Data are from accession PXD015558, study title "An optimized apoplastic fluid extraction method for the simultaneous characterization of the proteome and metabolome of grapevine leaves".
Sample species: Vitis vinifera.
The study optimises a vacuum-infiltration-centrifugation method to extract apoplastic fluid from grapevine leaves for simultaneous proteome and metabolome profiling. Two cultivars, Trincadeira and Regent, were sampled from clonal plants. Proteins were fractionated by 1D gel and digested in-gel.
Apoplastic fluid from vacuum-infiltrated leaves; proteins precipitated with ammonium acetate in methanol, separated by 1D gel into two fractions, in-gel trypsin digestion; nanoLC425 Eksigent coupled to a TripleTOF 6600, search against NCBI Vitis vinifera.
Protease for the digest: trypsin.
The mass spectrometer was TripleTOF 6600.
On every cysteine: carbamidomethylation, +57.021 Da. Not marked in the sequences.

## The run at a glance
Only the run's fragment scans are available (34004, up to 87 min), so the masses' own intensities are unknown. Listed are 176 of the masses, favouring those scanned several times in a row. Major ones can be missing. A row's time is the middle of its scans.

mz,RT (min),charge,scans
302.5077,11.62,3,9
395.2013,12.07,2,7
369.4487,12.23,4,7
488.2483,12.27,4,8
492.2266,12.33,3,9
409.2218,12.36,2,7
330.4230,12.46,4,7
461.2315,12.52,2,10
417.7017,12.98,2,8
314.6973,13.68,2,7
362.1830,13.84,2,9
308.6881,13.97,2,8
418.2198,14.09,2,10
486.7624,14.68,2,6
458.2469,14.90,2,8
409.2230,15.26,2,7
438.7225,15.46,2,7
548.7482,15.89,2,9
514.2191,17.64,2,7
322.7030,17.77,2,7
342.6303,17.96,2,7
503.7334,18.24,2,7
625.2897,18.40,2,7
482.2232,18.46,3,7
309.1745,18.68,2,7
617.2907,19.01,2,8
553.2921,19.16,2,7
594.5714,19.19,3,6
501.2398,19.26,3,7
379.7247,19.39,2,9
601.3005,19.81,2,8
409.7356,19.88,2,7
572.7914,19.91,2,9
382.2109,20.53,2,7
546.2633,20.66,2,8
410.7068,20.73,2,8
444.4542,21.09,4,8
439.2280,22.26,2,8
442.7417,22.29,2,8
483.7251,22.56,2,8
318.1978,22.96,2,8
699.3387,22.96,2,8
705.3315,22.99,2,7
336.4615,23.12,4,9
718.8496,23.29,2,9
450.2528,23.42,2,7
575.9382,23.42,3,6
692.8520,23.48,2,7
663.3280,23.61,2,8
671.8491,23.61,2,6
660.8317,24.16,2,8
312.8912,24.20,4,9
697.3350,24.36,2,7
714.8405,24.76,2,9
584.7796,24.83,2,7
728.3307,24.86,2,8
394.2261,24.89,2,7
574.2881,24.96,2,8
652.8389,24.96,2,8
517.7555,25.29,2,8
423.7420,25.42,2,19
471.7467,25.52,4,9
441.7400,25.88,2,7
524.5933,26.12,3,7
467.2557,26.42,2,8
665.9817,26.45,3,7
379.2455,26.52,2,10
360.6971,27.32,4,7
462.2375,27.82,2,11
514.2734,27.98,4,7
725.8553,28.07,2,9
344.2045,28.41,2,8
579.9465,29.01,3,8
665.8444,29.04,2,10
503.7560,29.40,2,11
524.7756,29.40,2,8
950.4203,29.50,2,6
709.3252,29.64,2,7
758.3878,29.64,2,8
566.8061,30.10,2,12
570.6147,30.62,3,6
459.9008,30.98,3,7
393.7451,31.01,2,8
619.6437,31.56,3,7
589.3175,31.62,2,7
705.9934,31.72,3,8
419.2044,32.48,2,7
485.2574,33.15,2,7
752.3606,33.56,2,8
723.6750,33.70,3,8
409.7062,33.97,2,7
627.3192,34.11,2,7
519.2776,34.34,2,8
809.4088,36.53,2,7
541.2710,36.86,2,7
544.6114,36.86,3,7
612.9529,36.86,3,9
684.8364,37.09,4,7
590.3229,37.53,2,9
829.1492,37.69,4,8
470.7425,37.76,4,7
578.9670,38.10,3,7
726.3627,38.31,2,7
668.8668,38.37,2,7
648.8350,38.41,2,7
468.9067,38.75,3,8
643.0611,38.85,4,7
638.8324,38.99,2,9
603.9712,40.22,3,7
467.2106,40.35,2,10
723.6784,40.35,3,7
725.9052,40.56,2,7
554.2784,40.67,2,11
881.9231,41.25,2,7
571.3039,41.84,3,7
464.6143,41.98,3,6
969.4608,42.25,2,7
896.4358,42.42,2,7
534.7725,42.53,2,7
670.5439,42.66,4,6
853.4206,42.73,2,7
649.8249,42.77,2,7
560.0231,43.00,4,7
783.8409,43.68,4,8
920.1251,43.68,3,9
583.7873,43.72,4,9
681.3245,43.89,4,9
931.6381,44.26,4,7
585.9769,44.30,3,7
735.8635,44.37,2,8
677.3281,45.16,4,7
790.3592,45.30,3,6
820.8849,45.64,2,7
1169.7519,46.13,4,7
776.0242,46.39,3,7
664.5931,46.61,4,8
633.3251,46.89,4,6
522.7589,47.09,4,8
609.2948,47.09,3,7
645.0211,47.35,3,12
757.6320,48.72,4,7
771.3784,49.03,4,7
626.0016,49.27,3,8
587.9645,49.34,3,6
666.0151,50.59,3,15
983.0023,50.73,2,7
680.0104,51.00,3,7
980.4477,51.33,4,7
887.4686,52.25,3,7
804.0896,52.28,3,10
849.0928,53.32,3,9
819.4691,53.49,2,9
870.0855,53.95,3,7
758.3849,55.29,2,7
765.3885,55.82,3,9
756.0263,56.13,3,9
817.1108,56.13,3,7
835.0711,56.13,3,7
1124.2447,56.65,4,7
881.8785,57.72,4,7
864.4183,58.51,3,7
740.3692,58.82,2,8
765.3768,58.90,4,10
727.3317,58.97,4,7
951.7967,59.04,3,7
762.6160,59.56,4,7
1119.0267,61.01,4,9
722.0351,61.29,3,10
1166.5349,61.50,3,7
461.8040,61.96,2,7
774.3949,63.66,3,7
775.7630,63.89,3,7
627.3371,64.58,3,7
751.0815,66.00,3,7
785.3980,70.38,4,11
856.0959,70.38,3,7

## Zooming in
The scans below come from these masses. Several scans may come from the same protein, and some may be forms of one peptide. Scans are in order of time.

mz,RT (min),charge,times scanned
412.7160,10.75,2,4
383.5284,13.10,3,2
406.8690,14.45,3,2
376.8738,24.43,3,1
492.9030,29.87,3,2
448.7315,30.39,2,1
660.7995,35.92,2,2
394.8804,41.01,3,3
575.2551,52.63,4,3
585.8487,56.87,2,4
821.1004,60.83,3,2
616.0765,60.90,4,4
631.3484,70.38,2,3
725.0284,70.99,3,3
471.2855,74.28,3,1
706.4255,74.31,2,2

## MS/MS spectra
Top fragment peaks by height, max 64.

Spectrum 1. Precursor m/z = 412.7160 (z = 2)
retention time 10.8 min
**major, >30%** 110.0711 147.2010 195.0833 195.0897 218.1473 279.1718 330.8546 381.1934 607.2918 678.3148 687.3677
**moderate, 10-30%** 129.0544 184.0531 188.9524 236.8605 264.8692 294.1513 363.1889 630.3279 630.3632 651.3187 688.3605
Peak identities: 110.07 [imm. H], 195.09 [b2], 218.15 [y2], 294.15 [b3], 363.19 [b4-H2O], 381.19 [b4], 607.29 [b6], 630.36 [y6], 678.31 [b7], 687.37 [y7], 688.36 [y7 isotope]
Possible identities:
#1 HGVSPEAK: 0.99

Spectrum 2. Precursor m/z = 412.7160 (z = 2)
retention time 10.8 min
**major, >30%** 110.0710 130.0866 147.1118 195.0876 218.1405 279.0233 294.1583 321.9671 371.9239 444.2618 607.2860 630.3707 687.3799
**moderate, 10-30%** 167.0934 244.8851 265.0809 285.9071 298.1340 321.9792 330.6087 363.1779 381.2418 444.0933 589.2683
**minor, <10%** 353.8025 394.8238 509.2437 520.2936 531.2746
The same precursor as scan 1 and at about the same time. The peaks in common include that scan's b2, b3, b6, y6 and y7.
Peak identities: 110.07 [imm. H], 130.09 [y1-NH3], 147.11 [y1], 167.09 [a2], 195.09 [b2], 294.16 [b3], 363.18 [b4-H2O], 444.26 [y4], 531.27 [y5], 589.27 [b6-H2O], 607.29 [b6], 630.37 [y6], 687.38 [y7]
Possible identities:
#1 HGVSPEAK: 0.99

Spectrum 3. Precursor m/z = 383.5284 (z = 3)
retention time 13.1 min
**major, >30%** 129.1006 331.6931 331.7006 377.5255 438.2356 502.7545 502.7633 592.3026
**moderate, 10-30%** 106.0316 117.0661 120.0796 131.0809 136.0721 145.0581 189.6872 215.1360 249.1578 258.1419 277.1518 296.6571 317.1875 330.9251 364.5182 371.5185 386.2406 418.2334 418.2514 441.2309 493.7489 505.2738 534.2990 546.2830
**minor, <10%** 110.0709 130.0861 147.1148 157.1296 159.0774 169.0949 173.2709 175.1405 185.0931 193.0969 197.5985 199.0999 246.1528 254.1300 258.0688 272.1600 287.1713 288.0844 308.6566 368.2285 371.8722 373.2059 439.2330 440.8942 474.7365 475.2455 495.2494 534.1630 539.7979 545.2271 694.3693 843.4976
Peak identities: 117.07 [a2], 145.06 [b2], 246.15 [y2], 317.19 [y3], 364.52 [y10^3+], 377.53 [p-H2O^3+], 418.23 [y4], 438.24 [y8^2+], 493.75 [y9-H2O^2+], 502.76 [y9^2+], 505.27 [y5], 545.23 [b5], 546.28 [y10^2+]
Possible identities:
#1 GSEDRVSTAAR: 0.99

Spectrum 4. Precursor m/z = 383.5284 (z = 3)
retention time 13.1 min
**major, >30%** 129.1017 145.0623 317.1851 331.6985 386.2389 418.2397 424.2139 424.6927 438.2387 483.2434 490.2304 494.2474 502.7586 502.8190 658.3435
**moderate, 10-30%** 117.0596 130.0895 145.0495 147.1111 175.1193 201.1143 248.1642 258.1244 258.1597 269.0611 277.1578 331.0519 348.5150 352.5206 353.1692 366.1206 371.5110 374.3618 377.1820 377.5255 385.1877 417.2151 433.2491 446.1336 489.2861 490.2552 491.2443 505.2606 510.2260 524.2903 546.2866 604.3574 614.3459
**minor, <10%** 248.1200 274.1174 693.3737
Same precursor as scan 3 and at about the same time. The peaks in common include that scan's b2, y3, y4, y8^2+, y9^2+ and y10^2+.
Peak identities: 145.06 [b2], 175.12 [y1], 201.11 [y4-NH3^2+], 317.19 [y3], 377.53 [p-H2O^3+], 418.24 [y4], 438.24 [y8^2+], 494.25 [y9-NH3^2+], 502.76 [y9^2+], 505.26 [y5], 546.29 [y10^2+], 604.36 [y6]
Possible identities:
#1 GSEDRVSTAAR: 0.99

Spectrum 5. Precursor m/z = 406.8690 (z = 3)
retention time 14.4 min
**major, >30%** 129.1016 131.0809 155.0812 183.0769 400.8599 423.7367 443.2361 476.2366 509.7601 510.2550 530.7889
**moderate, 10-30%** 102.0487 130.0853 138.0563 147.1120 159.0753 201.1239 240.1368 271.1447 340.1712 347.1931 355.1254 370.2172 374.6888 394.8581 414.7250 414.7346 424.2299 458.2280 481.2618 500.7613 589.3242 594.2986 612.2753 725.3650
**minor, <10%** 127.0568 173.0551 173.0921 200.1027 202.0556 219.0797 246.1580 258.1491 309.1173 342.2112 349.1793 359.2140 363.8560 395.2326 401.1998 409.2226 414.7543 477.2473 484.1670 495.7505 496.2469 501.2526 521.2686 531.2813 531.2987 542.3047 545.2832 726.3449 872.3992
Peak identities: 129.10 [y1-H2O], 130.09 [y1-NH3], 147.11 [y1], 173.06 [internal GD], 173.09 [a2], 183.08 [b2-H2O], 258.15 [y2-H2O], 340.17 [y9^3+], 347.19 [y3], 355.13 [b4-H2O], 359.21 [y6^2+], 363.86 [y10^3+], 400.86 [p-H2O^3+], 401.20 [p-NH3^3+], 414.73 [y7-H2O^2+], 423.74 [y7^2+], 458.23 [y4-H2O], 476.24 [y4], 477.25 [y4 isotope], 481.26 [y8^2+], 484.17 [b5-H2O], 500.76 [y9-H2O^2+], 501.25 [y9-NH3^2+], 509.76 [y9^2+], 510.26 [y9^2+ isotope], 545.28 [y10^2+], 589.32 [y5], 612.28 [b6-H2O], 725.37 [b7-H2O], 726.34 [b7-NH3], 872.40 [b8]
Possible identities:
#1 EAGDEKIEAEK: 0.99

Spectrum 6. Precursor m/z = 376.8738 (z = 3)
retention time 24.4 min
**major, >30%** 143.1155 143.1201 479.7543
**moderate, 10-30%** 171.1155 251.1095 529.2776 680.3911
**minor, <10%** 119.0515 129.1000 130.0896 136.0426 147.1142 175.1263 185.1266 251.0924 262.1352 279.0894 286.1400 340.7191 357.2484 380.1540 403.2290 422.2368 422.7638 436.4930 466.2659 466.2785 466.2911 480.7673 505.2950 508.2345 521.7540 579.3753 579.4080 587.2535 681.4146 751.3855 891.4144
Peak identities: 143.12 [a2], 171.12 [b2], 286.14 [b3], 340.72 [y5^2+], 422.24 [y6^2+], 466.28 [y3], 479.75 [y7^2+], 529.28 [y8^2+], 579.38 [y4], 680.39 [y5]
Possible identities:
#1 AVDYTLYKR: 0.99

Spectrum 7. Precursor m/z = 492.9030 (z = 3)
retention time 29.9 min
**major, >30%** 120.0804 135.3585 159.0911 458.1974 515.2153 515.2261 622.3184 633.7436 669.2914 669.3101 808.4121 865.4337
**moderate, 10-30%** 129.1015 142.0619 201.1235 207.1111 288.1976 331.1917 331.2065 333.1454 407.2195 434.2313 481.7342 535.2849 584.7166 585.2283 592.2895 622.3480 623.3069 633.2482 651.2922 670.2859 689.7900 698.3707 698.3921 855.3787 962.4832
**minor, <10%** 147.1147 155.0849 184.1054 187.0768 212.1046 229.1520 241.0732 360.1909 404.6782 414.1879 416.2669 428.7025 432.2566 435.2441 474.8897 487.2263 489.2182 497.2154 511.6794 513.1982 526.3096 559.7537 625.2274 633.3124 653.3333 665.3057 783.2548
Peak identities: 129.10 [y1-H2O], 147.11 [y1], 155.08 [internal GP], 159.09 [imm. W], 212.10 [internal GPG], 434.23 [y3], 458.20 [b4], 481.73 [y8^2+], 487.23 [p-NH3^3+], 497.22 [b5-H2O], 515.23 [b5], 535.28 [y4], 622.32 [y5], 651.29 [b7-H2O], 669.29 [b7], 670.29 [b7 isotope], 808.41 [y6], 855.38 [b8], 865.43 [y7], 962.48 [y8]
Possible identities:
#1 RGEDGPGWSTTWK: 0.99

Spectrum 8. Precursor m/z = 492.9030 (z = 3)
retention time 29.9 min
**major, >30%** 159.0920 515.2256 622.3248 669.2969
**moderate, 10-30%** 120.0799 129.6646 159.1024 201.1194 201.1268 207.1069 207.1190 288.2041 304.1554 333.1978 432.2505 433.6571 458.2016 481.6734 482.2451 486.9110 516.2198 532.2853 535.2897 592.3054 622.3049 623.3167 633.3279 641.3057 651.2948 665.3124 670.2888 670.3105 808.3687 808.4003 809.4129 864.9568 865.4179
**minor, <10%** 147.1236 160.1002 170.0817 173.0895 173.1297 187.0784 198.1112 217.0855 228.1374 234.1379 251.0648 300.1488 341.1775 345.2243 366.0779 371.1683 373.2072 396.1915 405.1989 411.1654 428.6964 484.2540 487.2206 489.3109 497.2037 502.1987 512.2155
Same precursor as scan 7 and at about the same time. The peaks in common include that scan's b4, b5, b7, y4, y5, y6 and y7.
Peak identities: 159.09 [imm. W], 333.20 [y2], 396.19 [y6-NH3^2+], 458.20 [b4], 487.22 [p-NH3^3+], 497.20 [b5-H2O], 515.23 [b5], 516.22 [b5 isotope], 535.29 [y4], 622.32 [y5], 641.31 [a7], 651.29 [b7-H2O], 669.30 [b7], 670.29 [b7 isotope], 670.31 [b7 isotope], 808.40 [y6], 809.41 [y6 isotope], 865.42 [y7]
Possible identities:
#1 RGEDGPGWSTTWK: 0.99

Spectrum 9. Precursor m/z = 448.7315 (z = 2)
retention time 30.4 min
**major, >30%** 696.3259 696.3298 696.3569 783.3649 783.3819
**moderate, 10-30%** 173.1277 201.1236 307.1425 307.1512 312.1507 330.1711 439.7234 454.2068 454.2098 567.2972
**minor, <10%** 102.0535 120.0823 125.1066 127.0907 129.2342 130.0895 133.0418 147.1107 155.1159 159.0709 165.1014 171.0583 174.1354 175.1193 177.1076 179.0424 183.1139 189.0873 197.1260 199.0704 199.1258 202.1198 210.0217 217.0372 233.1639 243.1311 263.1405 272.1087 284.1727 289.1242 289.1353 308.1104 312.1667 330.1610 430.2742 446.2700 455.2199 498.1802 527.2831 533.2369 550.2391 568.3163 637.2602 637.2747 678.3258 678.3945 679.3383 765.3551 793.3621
Peak identities: 102.05 [imm. E], 120.08 [imm. F], 130.09 [y1-NH3], 133.04 [imm. C(cam)], 147.11 [y1], 173.13 [a2], 183.11 [b2-H2O], 201.12 [b2], 243.13 [internal EL], 289.14 [y2-H2O], 307.14 [y2], 312.15 [b3-H2O], 330.16 [b3], 439.72 [p-H2O^2+], 454.21 [y3], 455.22 [y3 isotope], 567.30 [y4], 678.33 [y5-H2O], 679.34 [y5-H2O isotope], 696.33 [y5], 765.36 [y6-H2O], 783.36 [y6]
Possible identities:
#1 LSELFCK: 0.99

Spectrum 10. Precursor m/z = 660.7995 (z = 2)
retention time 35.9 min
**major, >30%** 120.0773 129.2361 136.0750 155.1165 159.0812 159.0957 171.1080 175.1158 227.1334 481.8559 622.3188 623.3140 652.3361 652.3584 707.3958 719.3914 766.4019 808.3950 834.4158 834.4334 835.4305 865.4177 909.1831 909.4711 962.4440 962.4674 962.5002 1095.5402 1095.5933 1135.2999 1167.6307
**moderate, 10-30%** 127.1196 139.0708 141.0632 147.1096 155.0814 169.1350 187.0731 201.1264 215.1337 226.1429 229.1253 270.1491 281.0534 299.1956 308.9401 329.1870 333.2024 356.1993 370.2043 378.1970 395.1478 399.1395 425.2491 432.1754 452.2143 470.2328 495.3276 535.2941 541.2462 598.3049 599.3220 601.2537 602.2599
Against scan 7, this peptide measures about 156.10 Da lighter. Recurring here: scan 7's y1, y4, y5, y6, y7 and y8.
Peak identities: 147.11 [y1], 159.08 [a2], 187.07 [b2], 333.20 [y2], 535.29 [y4], 622.32 [y5], 808.40 [y6], 865.42 [y7], 962.47 [y8]
Possible identities:
#1 GEDGPGWSTTWK: 0.90

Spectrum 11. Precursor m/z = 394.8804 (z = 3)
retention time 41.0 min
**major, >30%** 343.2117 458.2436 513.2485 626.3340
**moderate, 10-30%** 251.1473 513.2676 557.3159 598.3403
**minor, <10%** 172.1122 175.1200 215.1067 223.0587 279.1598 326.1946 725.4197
Peak identities: 172.11 [y3^2+], 175.12 [y1], 215.11 [internal VD], 251.15 [b2], 279.16 [y5^2+], 326.19 [y3-NH3], 343.21 [y3], 458.24 [y4], 513.25 [b4], 557.32 [y5], 598.34 [a5], 626.33 [b5], 725.42 [b6]
Possible identities:
#1 HLFDLVDPAR: 0.99

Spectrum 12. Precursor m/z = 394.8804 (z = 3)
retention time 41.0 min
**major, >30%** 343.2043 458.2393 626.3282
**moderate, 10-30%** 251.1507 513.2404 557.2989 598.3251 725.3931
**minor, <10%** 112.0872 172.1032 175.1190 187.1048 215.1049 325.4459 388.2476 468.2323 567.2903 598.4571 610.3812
The same precursor as scan 11 and at about the same time. Shared peaks include scan 11's b2, b4, b5, y1, y3 and y4.
Peak identities: 112.09 [imm. R-NH3], 172.10 [y3^2+], 175.12 [y1], 187.10 [internal VD-CO], 215.10 [internal VD], 251.15 [b2], 343.20 [y3], 458.24 [y4], 513.24 [b4], 557.30 [y5], 598.33 [a5], 626.33 [b5], 725.39 [b6]
Possible identities:
#1 HLFDLVDPAR: 0.99

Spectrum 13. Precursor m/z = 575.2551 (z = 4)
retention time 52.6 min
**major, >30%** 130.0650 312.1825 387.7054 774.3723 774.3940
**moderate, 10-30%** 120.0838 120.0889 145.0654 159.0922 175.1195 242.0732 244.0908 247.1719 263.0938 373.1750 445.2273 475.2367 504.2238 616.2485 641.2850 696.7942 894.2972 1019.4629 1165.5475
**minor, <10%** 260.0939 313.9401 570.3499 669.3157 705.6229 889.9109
Peak identities: 120.08 [imm. F], 145.07 [a2], 159.09 [imm. W], 175.12 [y1], 242.07 [b3-H2O], 244.09 [internal QD], 260.09 [b3], 312.18 [y2], 373.18 [b4], 387.71 [y6^2+], 445.23 [y7^2+], 504.22 [b5], 774.39 [y6], 1165.55 [y9]
Possible identities:
#1 DGSIMEWAQDFEDPEVHHR: 0.90

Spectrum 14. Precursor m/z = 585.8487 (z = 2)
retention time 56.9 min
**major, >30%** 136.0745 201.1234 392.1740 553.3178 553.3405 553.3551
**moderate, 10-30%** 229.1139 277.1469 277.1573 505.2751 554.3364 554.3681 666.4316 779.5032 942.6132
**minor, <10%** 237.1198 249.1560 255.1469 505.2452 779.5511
Peak identities: 136.07 [imm. Y], 201.12 [a2], 229.11 [b2], 249.16 [internal LY-CO], 255.15 [y2-NH3], 277.15 [internal LY], 392.17 [b3], 505.28 [b4], 553.34 [y5], 554.34 [y5 isotope], 666.43 [y6], 779.50 [y7], 942.61 [y8]
Possible identities:
#1 DLYLLPALPR: 0.90

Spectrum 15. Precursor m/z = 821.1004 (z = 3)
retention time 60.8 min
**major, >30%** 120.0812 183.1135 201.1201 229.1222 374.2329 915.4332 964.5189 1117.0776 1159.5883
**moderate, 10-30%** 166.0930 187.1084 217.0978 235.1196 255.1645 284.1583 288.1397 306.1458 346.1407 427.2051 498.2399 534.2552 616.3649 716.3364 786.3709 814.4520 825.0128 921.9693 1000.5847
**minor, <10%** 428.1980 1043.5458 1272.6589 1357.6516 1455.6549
Peak identities: 120.08 [imm. F], 187.11 [internal VS], 201.12 [a2], 229.12 [b2], 306.15 [internal FSA], 374.23 [y3], 534.26 [b5], 616.36 [y5], 964.52 [y18^2+], 1043.55 [y20^2+], 1117.08 [y21^2+], 1159.59 [y10], 1272.66 [y11]
Possible identities:
#1 EVFSAVVSAAEVLGKNEDELVQK: 0.90

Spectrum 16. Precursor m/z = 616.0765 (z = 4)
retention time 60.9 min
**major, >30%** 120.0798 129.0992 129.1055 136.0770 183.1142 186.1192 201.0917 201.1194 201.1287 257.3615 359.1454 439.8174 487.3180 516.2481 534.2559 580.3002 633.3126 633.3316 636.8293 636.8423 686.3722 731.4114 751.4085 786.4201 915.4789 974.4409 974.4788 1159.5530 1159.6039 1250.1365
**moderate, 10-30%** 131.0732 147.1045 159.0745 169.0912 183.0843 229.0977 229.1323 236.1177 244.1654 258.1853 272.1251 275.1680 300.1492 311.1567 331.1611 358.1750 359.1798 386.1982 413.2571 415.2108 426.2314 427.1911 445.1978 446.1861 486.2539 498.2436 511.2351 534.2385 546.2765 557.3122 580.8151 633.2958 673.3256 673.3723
Peak identities: 120.08 [imm. F], 129.10 [y1-H2O], 201.12 [a2], 244.17 [y4^2+], 272.13 [internal AAE], 275.17 [y2], 358.18 [b3-H2O], 413.26 [internal LGKN], 445.20 [b4-H2O], 487.32 [y4], 516.25 [b5-H2O], 534.26 [b5], 580.30 [y10^2+], 633.33 [b6], 636.84 [y11^2+], 686.37 [y12^2+], 731.41 [y6], 786.42 [y14^2+], 974.48 [y8], 1159.60 [y10]
Possible identities:
#1 EVFSAVVSAAEVLGKNEDELVQK: 0.90

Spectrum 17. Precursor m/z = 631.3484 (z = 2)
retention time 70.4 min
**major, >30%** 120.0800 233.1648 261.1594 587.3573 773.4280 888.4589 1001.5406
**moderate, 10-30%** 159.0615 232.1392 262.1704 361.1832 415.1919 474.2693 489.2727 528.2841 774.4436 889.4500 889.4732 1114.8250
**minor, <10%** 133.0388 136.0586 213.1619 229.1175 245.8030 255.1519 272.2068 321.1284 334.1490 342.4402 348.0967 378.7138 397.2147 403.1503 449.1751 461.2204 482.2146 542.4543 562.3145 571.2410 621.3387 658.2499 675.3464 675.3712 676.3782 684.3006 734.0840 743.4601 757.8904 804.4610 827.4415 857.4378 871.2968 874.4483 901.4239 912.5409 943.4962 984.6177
Peak identities: 120.08 [imm. F], 229.12 [internal LD], 232.14 [y2], 233.16 [a2], 261.16 [b2], 361.18 [y3], 378.71 [y6-NH3^2+], 415.19 [internal LDW], 474.27 [y4], 489.27 [b4], 528.28 [internal LLDW], 587.36 [y5], 675.35 [b5], 773.43 [y6], 774.44 [y6 isotope], 888.46 [y7], 889.45 [y7 isotope], 889.47 [y7 isotope], 1001.54 [y8]
Possible identities:
#1 FLLDWLIEGR: 0.99

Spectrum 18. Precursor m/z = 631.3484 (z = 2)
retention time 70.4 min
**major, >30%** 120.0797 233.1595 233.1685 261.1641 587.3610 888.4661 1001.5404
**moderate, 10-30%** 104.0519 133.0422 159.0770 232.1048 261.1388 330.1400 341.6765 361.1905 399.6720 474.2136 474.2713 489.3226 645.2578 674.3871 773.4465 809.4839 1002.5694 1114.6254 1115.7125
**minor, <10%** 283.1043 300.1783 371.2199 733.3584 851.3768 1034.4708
The same precursor as scan 17 and at about the same time. Recurring here: scan 17's b2, y3, y4, y5, y7 and y8.
Peak identities: 120.08 [imm. F], 233.17 [a2], 261.16 [b2], 300.18 [internal WL], 361.19 [y3], 474.27 [y4], 587.36 [y5], 773.45 [y6], 888.47 [y7], 1001.54 [y8], 1114.63 [y9]
Possible identities:
#1 FLLDWLIEGR: 0.99

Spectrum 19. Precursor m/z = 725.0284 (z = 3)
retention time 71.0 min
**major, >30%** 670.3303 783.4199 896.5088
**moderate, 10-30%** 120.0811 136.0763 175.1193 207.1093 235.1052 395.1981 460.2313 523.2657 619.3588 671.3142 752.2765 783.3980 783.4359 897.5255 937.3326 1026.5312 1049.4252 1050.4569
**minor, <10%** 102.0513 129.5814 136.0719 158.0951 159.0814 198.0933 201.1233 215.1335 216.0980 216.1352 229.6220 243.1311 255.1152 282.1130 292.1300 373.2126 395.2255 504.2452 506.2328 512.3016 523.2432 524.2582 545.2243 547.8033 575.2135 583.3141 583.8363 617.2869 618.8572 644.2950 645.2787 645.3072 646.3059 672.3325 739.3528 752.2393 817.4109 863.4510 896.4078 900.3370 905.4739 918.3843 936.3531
Peak identities: 120.08 [imm. F], 136.08 [imm. Y], 158.10 [y1-NH3], 175.12 [y1], 201.12 [internal SL], 207.11 [a2], 235.11 [b2], 243.13 [internal EL], 292.13 [b3], 395.20 [y3], 506.23 [y4-NH3], 523.27 [y4], 619.36 [y10^2+], 670.33 [y5], 752.28 [b7], 783.42 [y6], 896.51 [y7], 897.53 [y7 isotope], 936.35 [b9], 1049.43 [b10]
Possible identities:
#1 SFGTDEDPSLVELLFQYGR: 0.90

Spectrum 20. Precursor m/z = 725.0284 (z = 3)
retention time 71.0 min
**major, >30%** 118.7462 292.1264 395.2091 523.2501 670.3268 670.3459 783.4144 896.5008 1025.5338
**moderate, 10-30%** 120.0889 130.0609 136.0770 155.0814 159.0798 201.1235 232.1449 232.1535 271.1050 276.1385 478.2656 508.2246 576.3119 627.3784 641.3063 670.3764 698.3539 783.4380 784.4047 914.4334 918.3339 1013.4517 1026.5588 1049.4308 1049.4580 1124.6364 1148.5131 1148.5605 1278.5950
Same precursor as scan 19 and at about the same time. The peaks in common include that scan's b3, b10, y5, y6 and y7.
Peak identities: 136.08 [imm. Y], 159.08 [internal GT], 201.12 [internal SL], 232.14 [y2], 276.14 [internal FQ], 292.13 [b3], 395.21 [y3], 523.25 [y4], 670.33 [y5], 783.41 [y6], 784.40 [y6 isotope], 896.50 [y7], 918.33 [b9-H2O], 1025.53 [y8], 1049.43 [b10], 1124.64 [y9], 1148.51 [b11]
Possible identities:
#1 SFGTDEDPSLVELLFQYGR: 0.90

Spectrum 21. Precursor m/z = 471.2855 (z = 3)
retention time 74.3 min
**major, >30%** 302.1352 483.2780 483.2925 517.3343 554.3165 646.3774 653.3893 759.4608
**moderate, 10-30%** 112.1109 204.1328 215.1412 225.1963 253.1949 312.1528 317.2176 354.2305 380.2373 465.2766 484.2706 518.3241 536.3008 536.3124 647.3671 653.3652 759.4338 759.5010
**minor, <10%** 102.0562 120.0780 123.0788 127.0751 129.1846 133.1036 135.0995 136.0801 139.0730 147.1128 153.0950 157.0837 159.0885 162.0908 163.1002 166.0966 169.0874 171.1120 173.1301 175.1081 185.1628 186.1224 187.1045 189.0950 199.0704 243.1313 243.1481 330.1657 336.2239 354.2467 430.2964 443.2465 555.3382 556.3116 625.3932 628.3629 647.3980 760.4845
Peak identities: 102.06 [imm. E], 112.11 [a1], 147.11 [y1], 171.11 [internal AV], 186.12 [y2-H2O], 187.10 [y2-NH3], 204.13 [y2], 215.14 [internal LT], 225.20 [a2], 243.13 [internal LE], 253.19 [b2], 302.14 [internal TEA], 312.15 [internal LES-H2O], 317.22 [y3], 330.17 [internal LES], 336.22 [b3-H2O], 354.25 [b3], 380.24 [y7^2+], 430.30 [y4], 443.25 [internal LESI], 465.28 [y9^2+], 483.28 [b4], 517.33 [y5], 536.31 [b5-H2O], 554.32 [b5], 625.39 [a6], 628.36 [y6-H2O], 646.38 [y6], 653.39 [b6], 759.46 [y7]
Possible identities:
#1 [Delta:H(2)C(2)]-LLTEAVLESIIGK: 0.90

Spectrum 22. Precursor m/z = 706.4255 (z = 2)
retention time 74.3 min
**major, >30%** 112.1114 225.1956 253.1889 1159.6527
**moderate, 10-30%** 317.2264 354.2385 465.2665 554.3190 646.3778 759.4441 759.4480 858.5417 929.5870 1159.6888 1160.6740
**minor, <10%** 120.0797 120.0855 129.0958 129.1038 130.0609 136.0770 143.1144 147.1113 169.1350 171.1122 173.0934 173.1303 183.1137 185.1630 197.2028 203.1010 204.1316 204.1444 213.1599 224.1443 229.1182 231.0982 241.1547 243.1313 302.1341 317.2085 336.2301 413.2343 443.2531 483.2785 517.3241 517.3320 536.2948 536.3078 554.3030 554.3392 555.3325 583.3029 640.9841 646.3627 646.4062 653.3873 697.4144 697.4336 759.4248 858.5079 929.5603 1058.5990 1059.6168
Same neutral mass as scan 21, in a different charge state and at about the same time. The peaks in common include scan 21's b5, b6, y1, y2, y3, y5, y6 and y7.
Peak identities: 112.11 [a1], 129.10 [y1-H2O], 143.11 [internal AV-CO], 147.11 [y1], 171.11 [internal AV], 185.16 [internal VL-CO], 203.10 [internal TE-CO], 204.13 [y2], 213.16 [internal VL], 225.20 [a2], 231.10 [internal TE], 243.13 [internal LE], 253.19 [b2], 302.13 [internal TEA], 317.23 [y3], 336.23 [b3-H2O], 354.24 [b3], 413.23 [internal EAVL], 443.25 [internal LESI], 465.27 [b4-H2O], 483.28 [b4], 517.33 [y5], 536.31 [b5-H2O], 554.32 [b5], 646.38 [y6], 653.39 [b6], 697.41 [p-H2O^2+], 759.45 [y7], 858.54 [y8], 929.56 [y9], 1058.60 [y10], 1059.62 [y10 isotope], 1159.65 [y11], 1160.67 [y11 isotope]
Possible identities:
#1 [Delta:H(2)C(2)]-LLTEAVLESIIGK: 0.85

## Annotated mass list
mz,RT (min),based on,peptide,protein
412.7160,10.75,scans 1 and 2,HGVSPEAK,CHI2 (or a close relative)
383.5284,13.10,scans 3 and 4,GSEDRVSTAAR,Alpha-L-fucosidase 2 (A0A438EPM2)
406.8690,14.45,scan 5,EAGDEKIEAEK,CHI2 (or a close relative)
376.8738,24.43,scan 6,AVDYTLYKR,Alpha-L-fucosidase 2 (A0A438EPM2)
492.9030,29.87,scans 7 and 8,RGEDGPGWSTTWK,Alpha-L-fucosidase 2 (A0A438EPM2)
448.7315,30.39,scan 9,LSELFCK,CHI2 (or a close relative)
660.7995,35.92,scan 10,GEDGPGWSTTWK,Alpha-L-fucosidase 2 (A0A438EPM2)
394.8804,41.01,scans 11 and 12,HLFDLVDPAR,Alpha-L-fucosidase 2 (A0A438EPM2)
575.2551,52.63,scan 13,DGSIMEWAQDFEDPEVHHR,Alpha-L-fucosidase 2 (A0A438EPM2)
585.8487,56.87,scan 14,DLYLLPALPR,Alpha-L-fucosidase 2 (A0A438EPM2)
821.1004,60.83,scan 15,EVFSAVVSAAEVLGKNEDELVQK,Alpha-L-fucosidase 2 (A0A438EPM2)
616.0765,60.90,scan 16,EVFSAVVSAAEVLGKNEDELVQK,Alpha-L-fucosidase 2 (A0A438EPM2)
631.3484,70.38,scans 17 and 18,FLLDWLIEGR,Alpha-L-fucosidase 2 (A0A438EPM2)
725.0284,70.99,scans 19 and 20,SFGTDEDPSLVELLFQYGR,Alpha-L-fucosidase 2 (A0A438EPM2)
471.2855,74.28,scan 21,[Delta:H(2)C(2)]-LLTEAVLESIIGK,CHI2 (or a close relative)
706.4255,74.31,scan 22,[Delta:H(2)C(2)]-LLTEAVLESIIGK,CHI2 (or a close relative)

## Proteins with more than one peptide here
- Scans 1, 2, 5, 9, 21 and 22: 4 peptides of Chalcone--flavanone isomerase 2 (CHI2, A5ANT9). These scans cover residues 184-204 and 211-228 of its 234 residues. Each could also come from a close relative.
- Scans 3, 4, 6, 7, 8, 10, 11, 12, 13, 14, 15, 16, 17, 18, 19 and 20: 10 peptides of Alpha-L-fucosidase 2 (FUC95A_1, A0A438EPM2). These scans cover residues 462-472, 475-493, 652-661, 700-722, 738-756, 781-801, 820-829 and 871-880 of its 955 residues.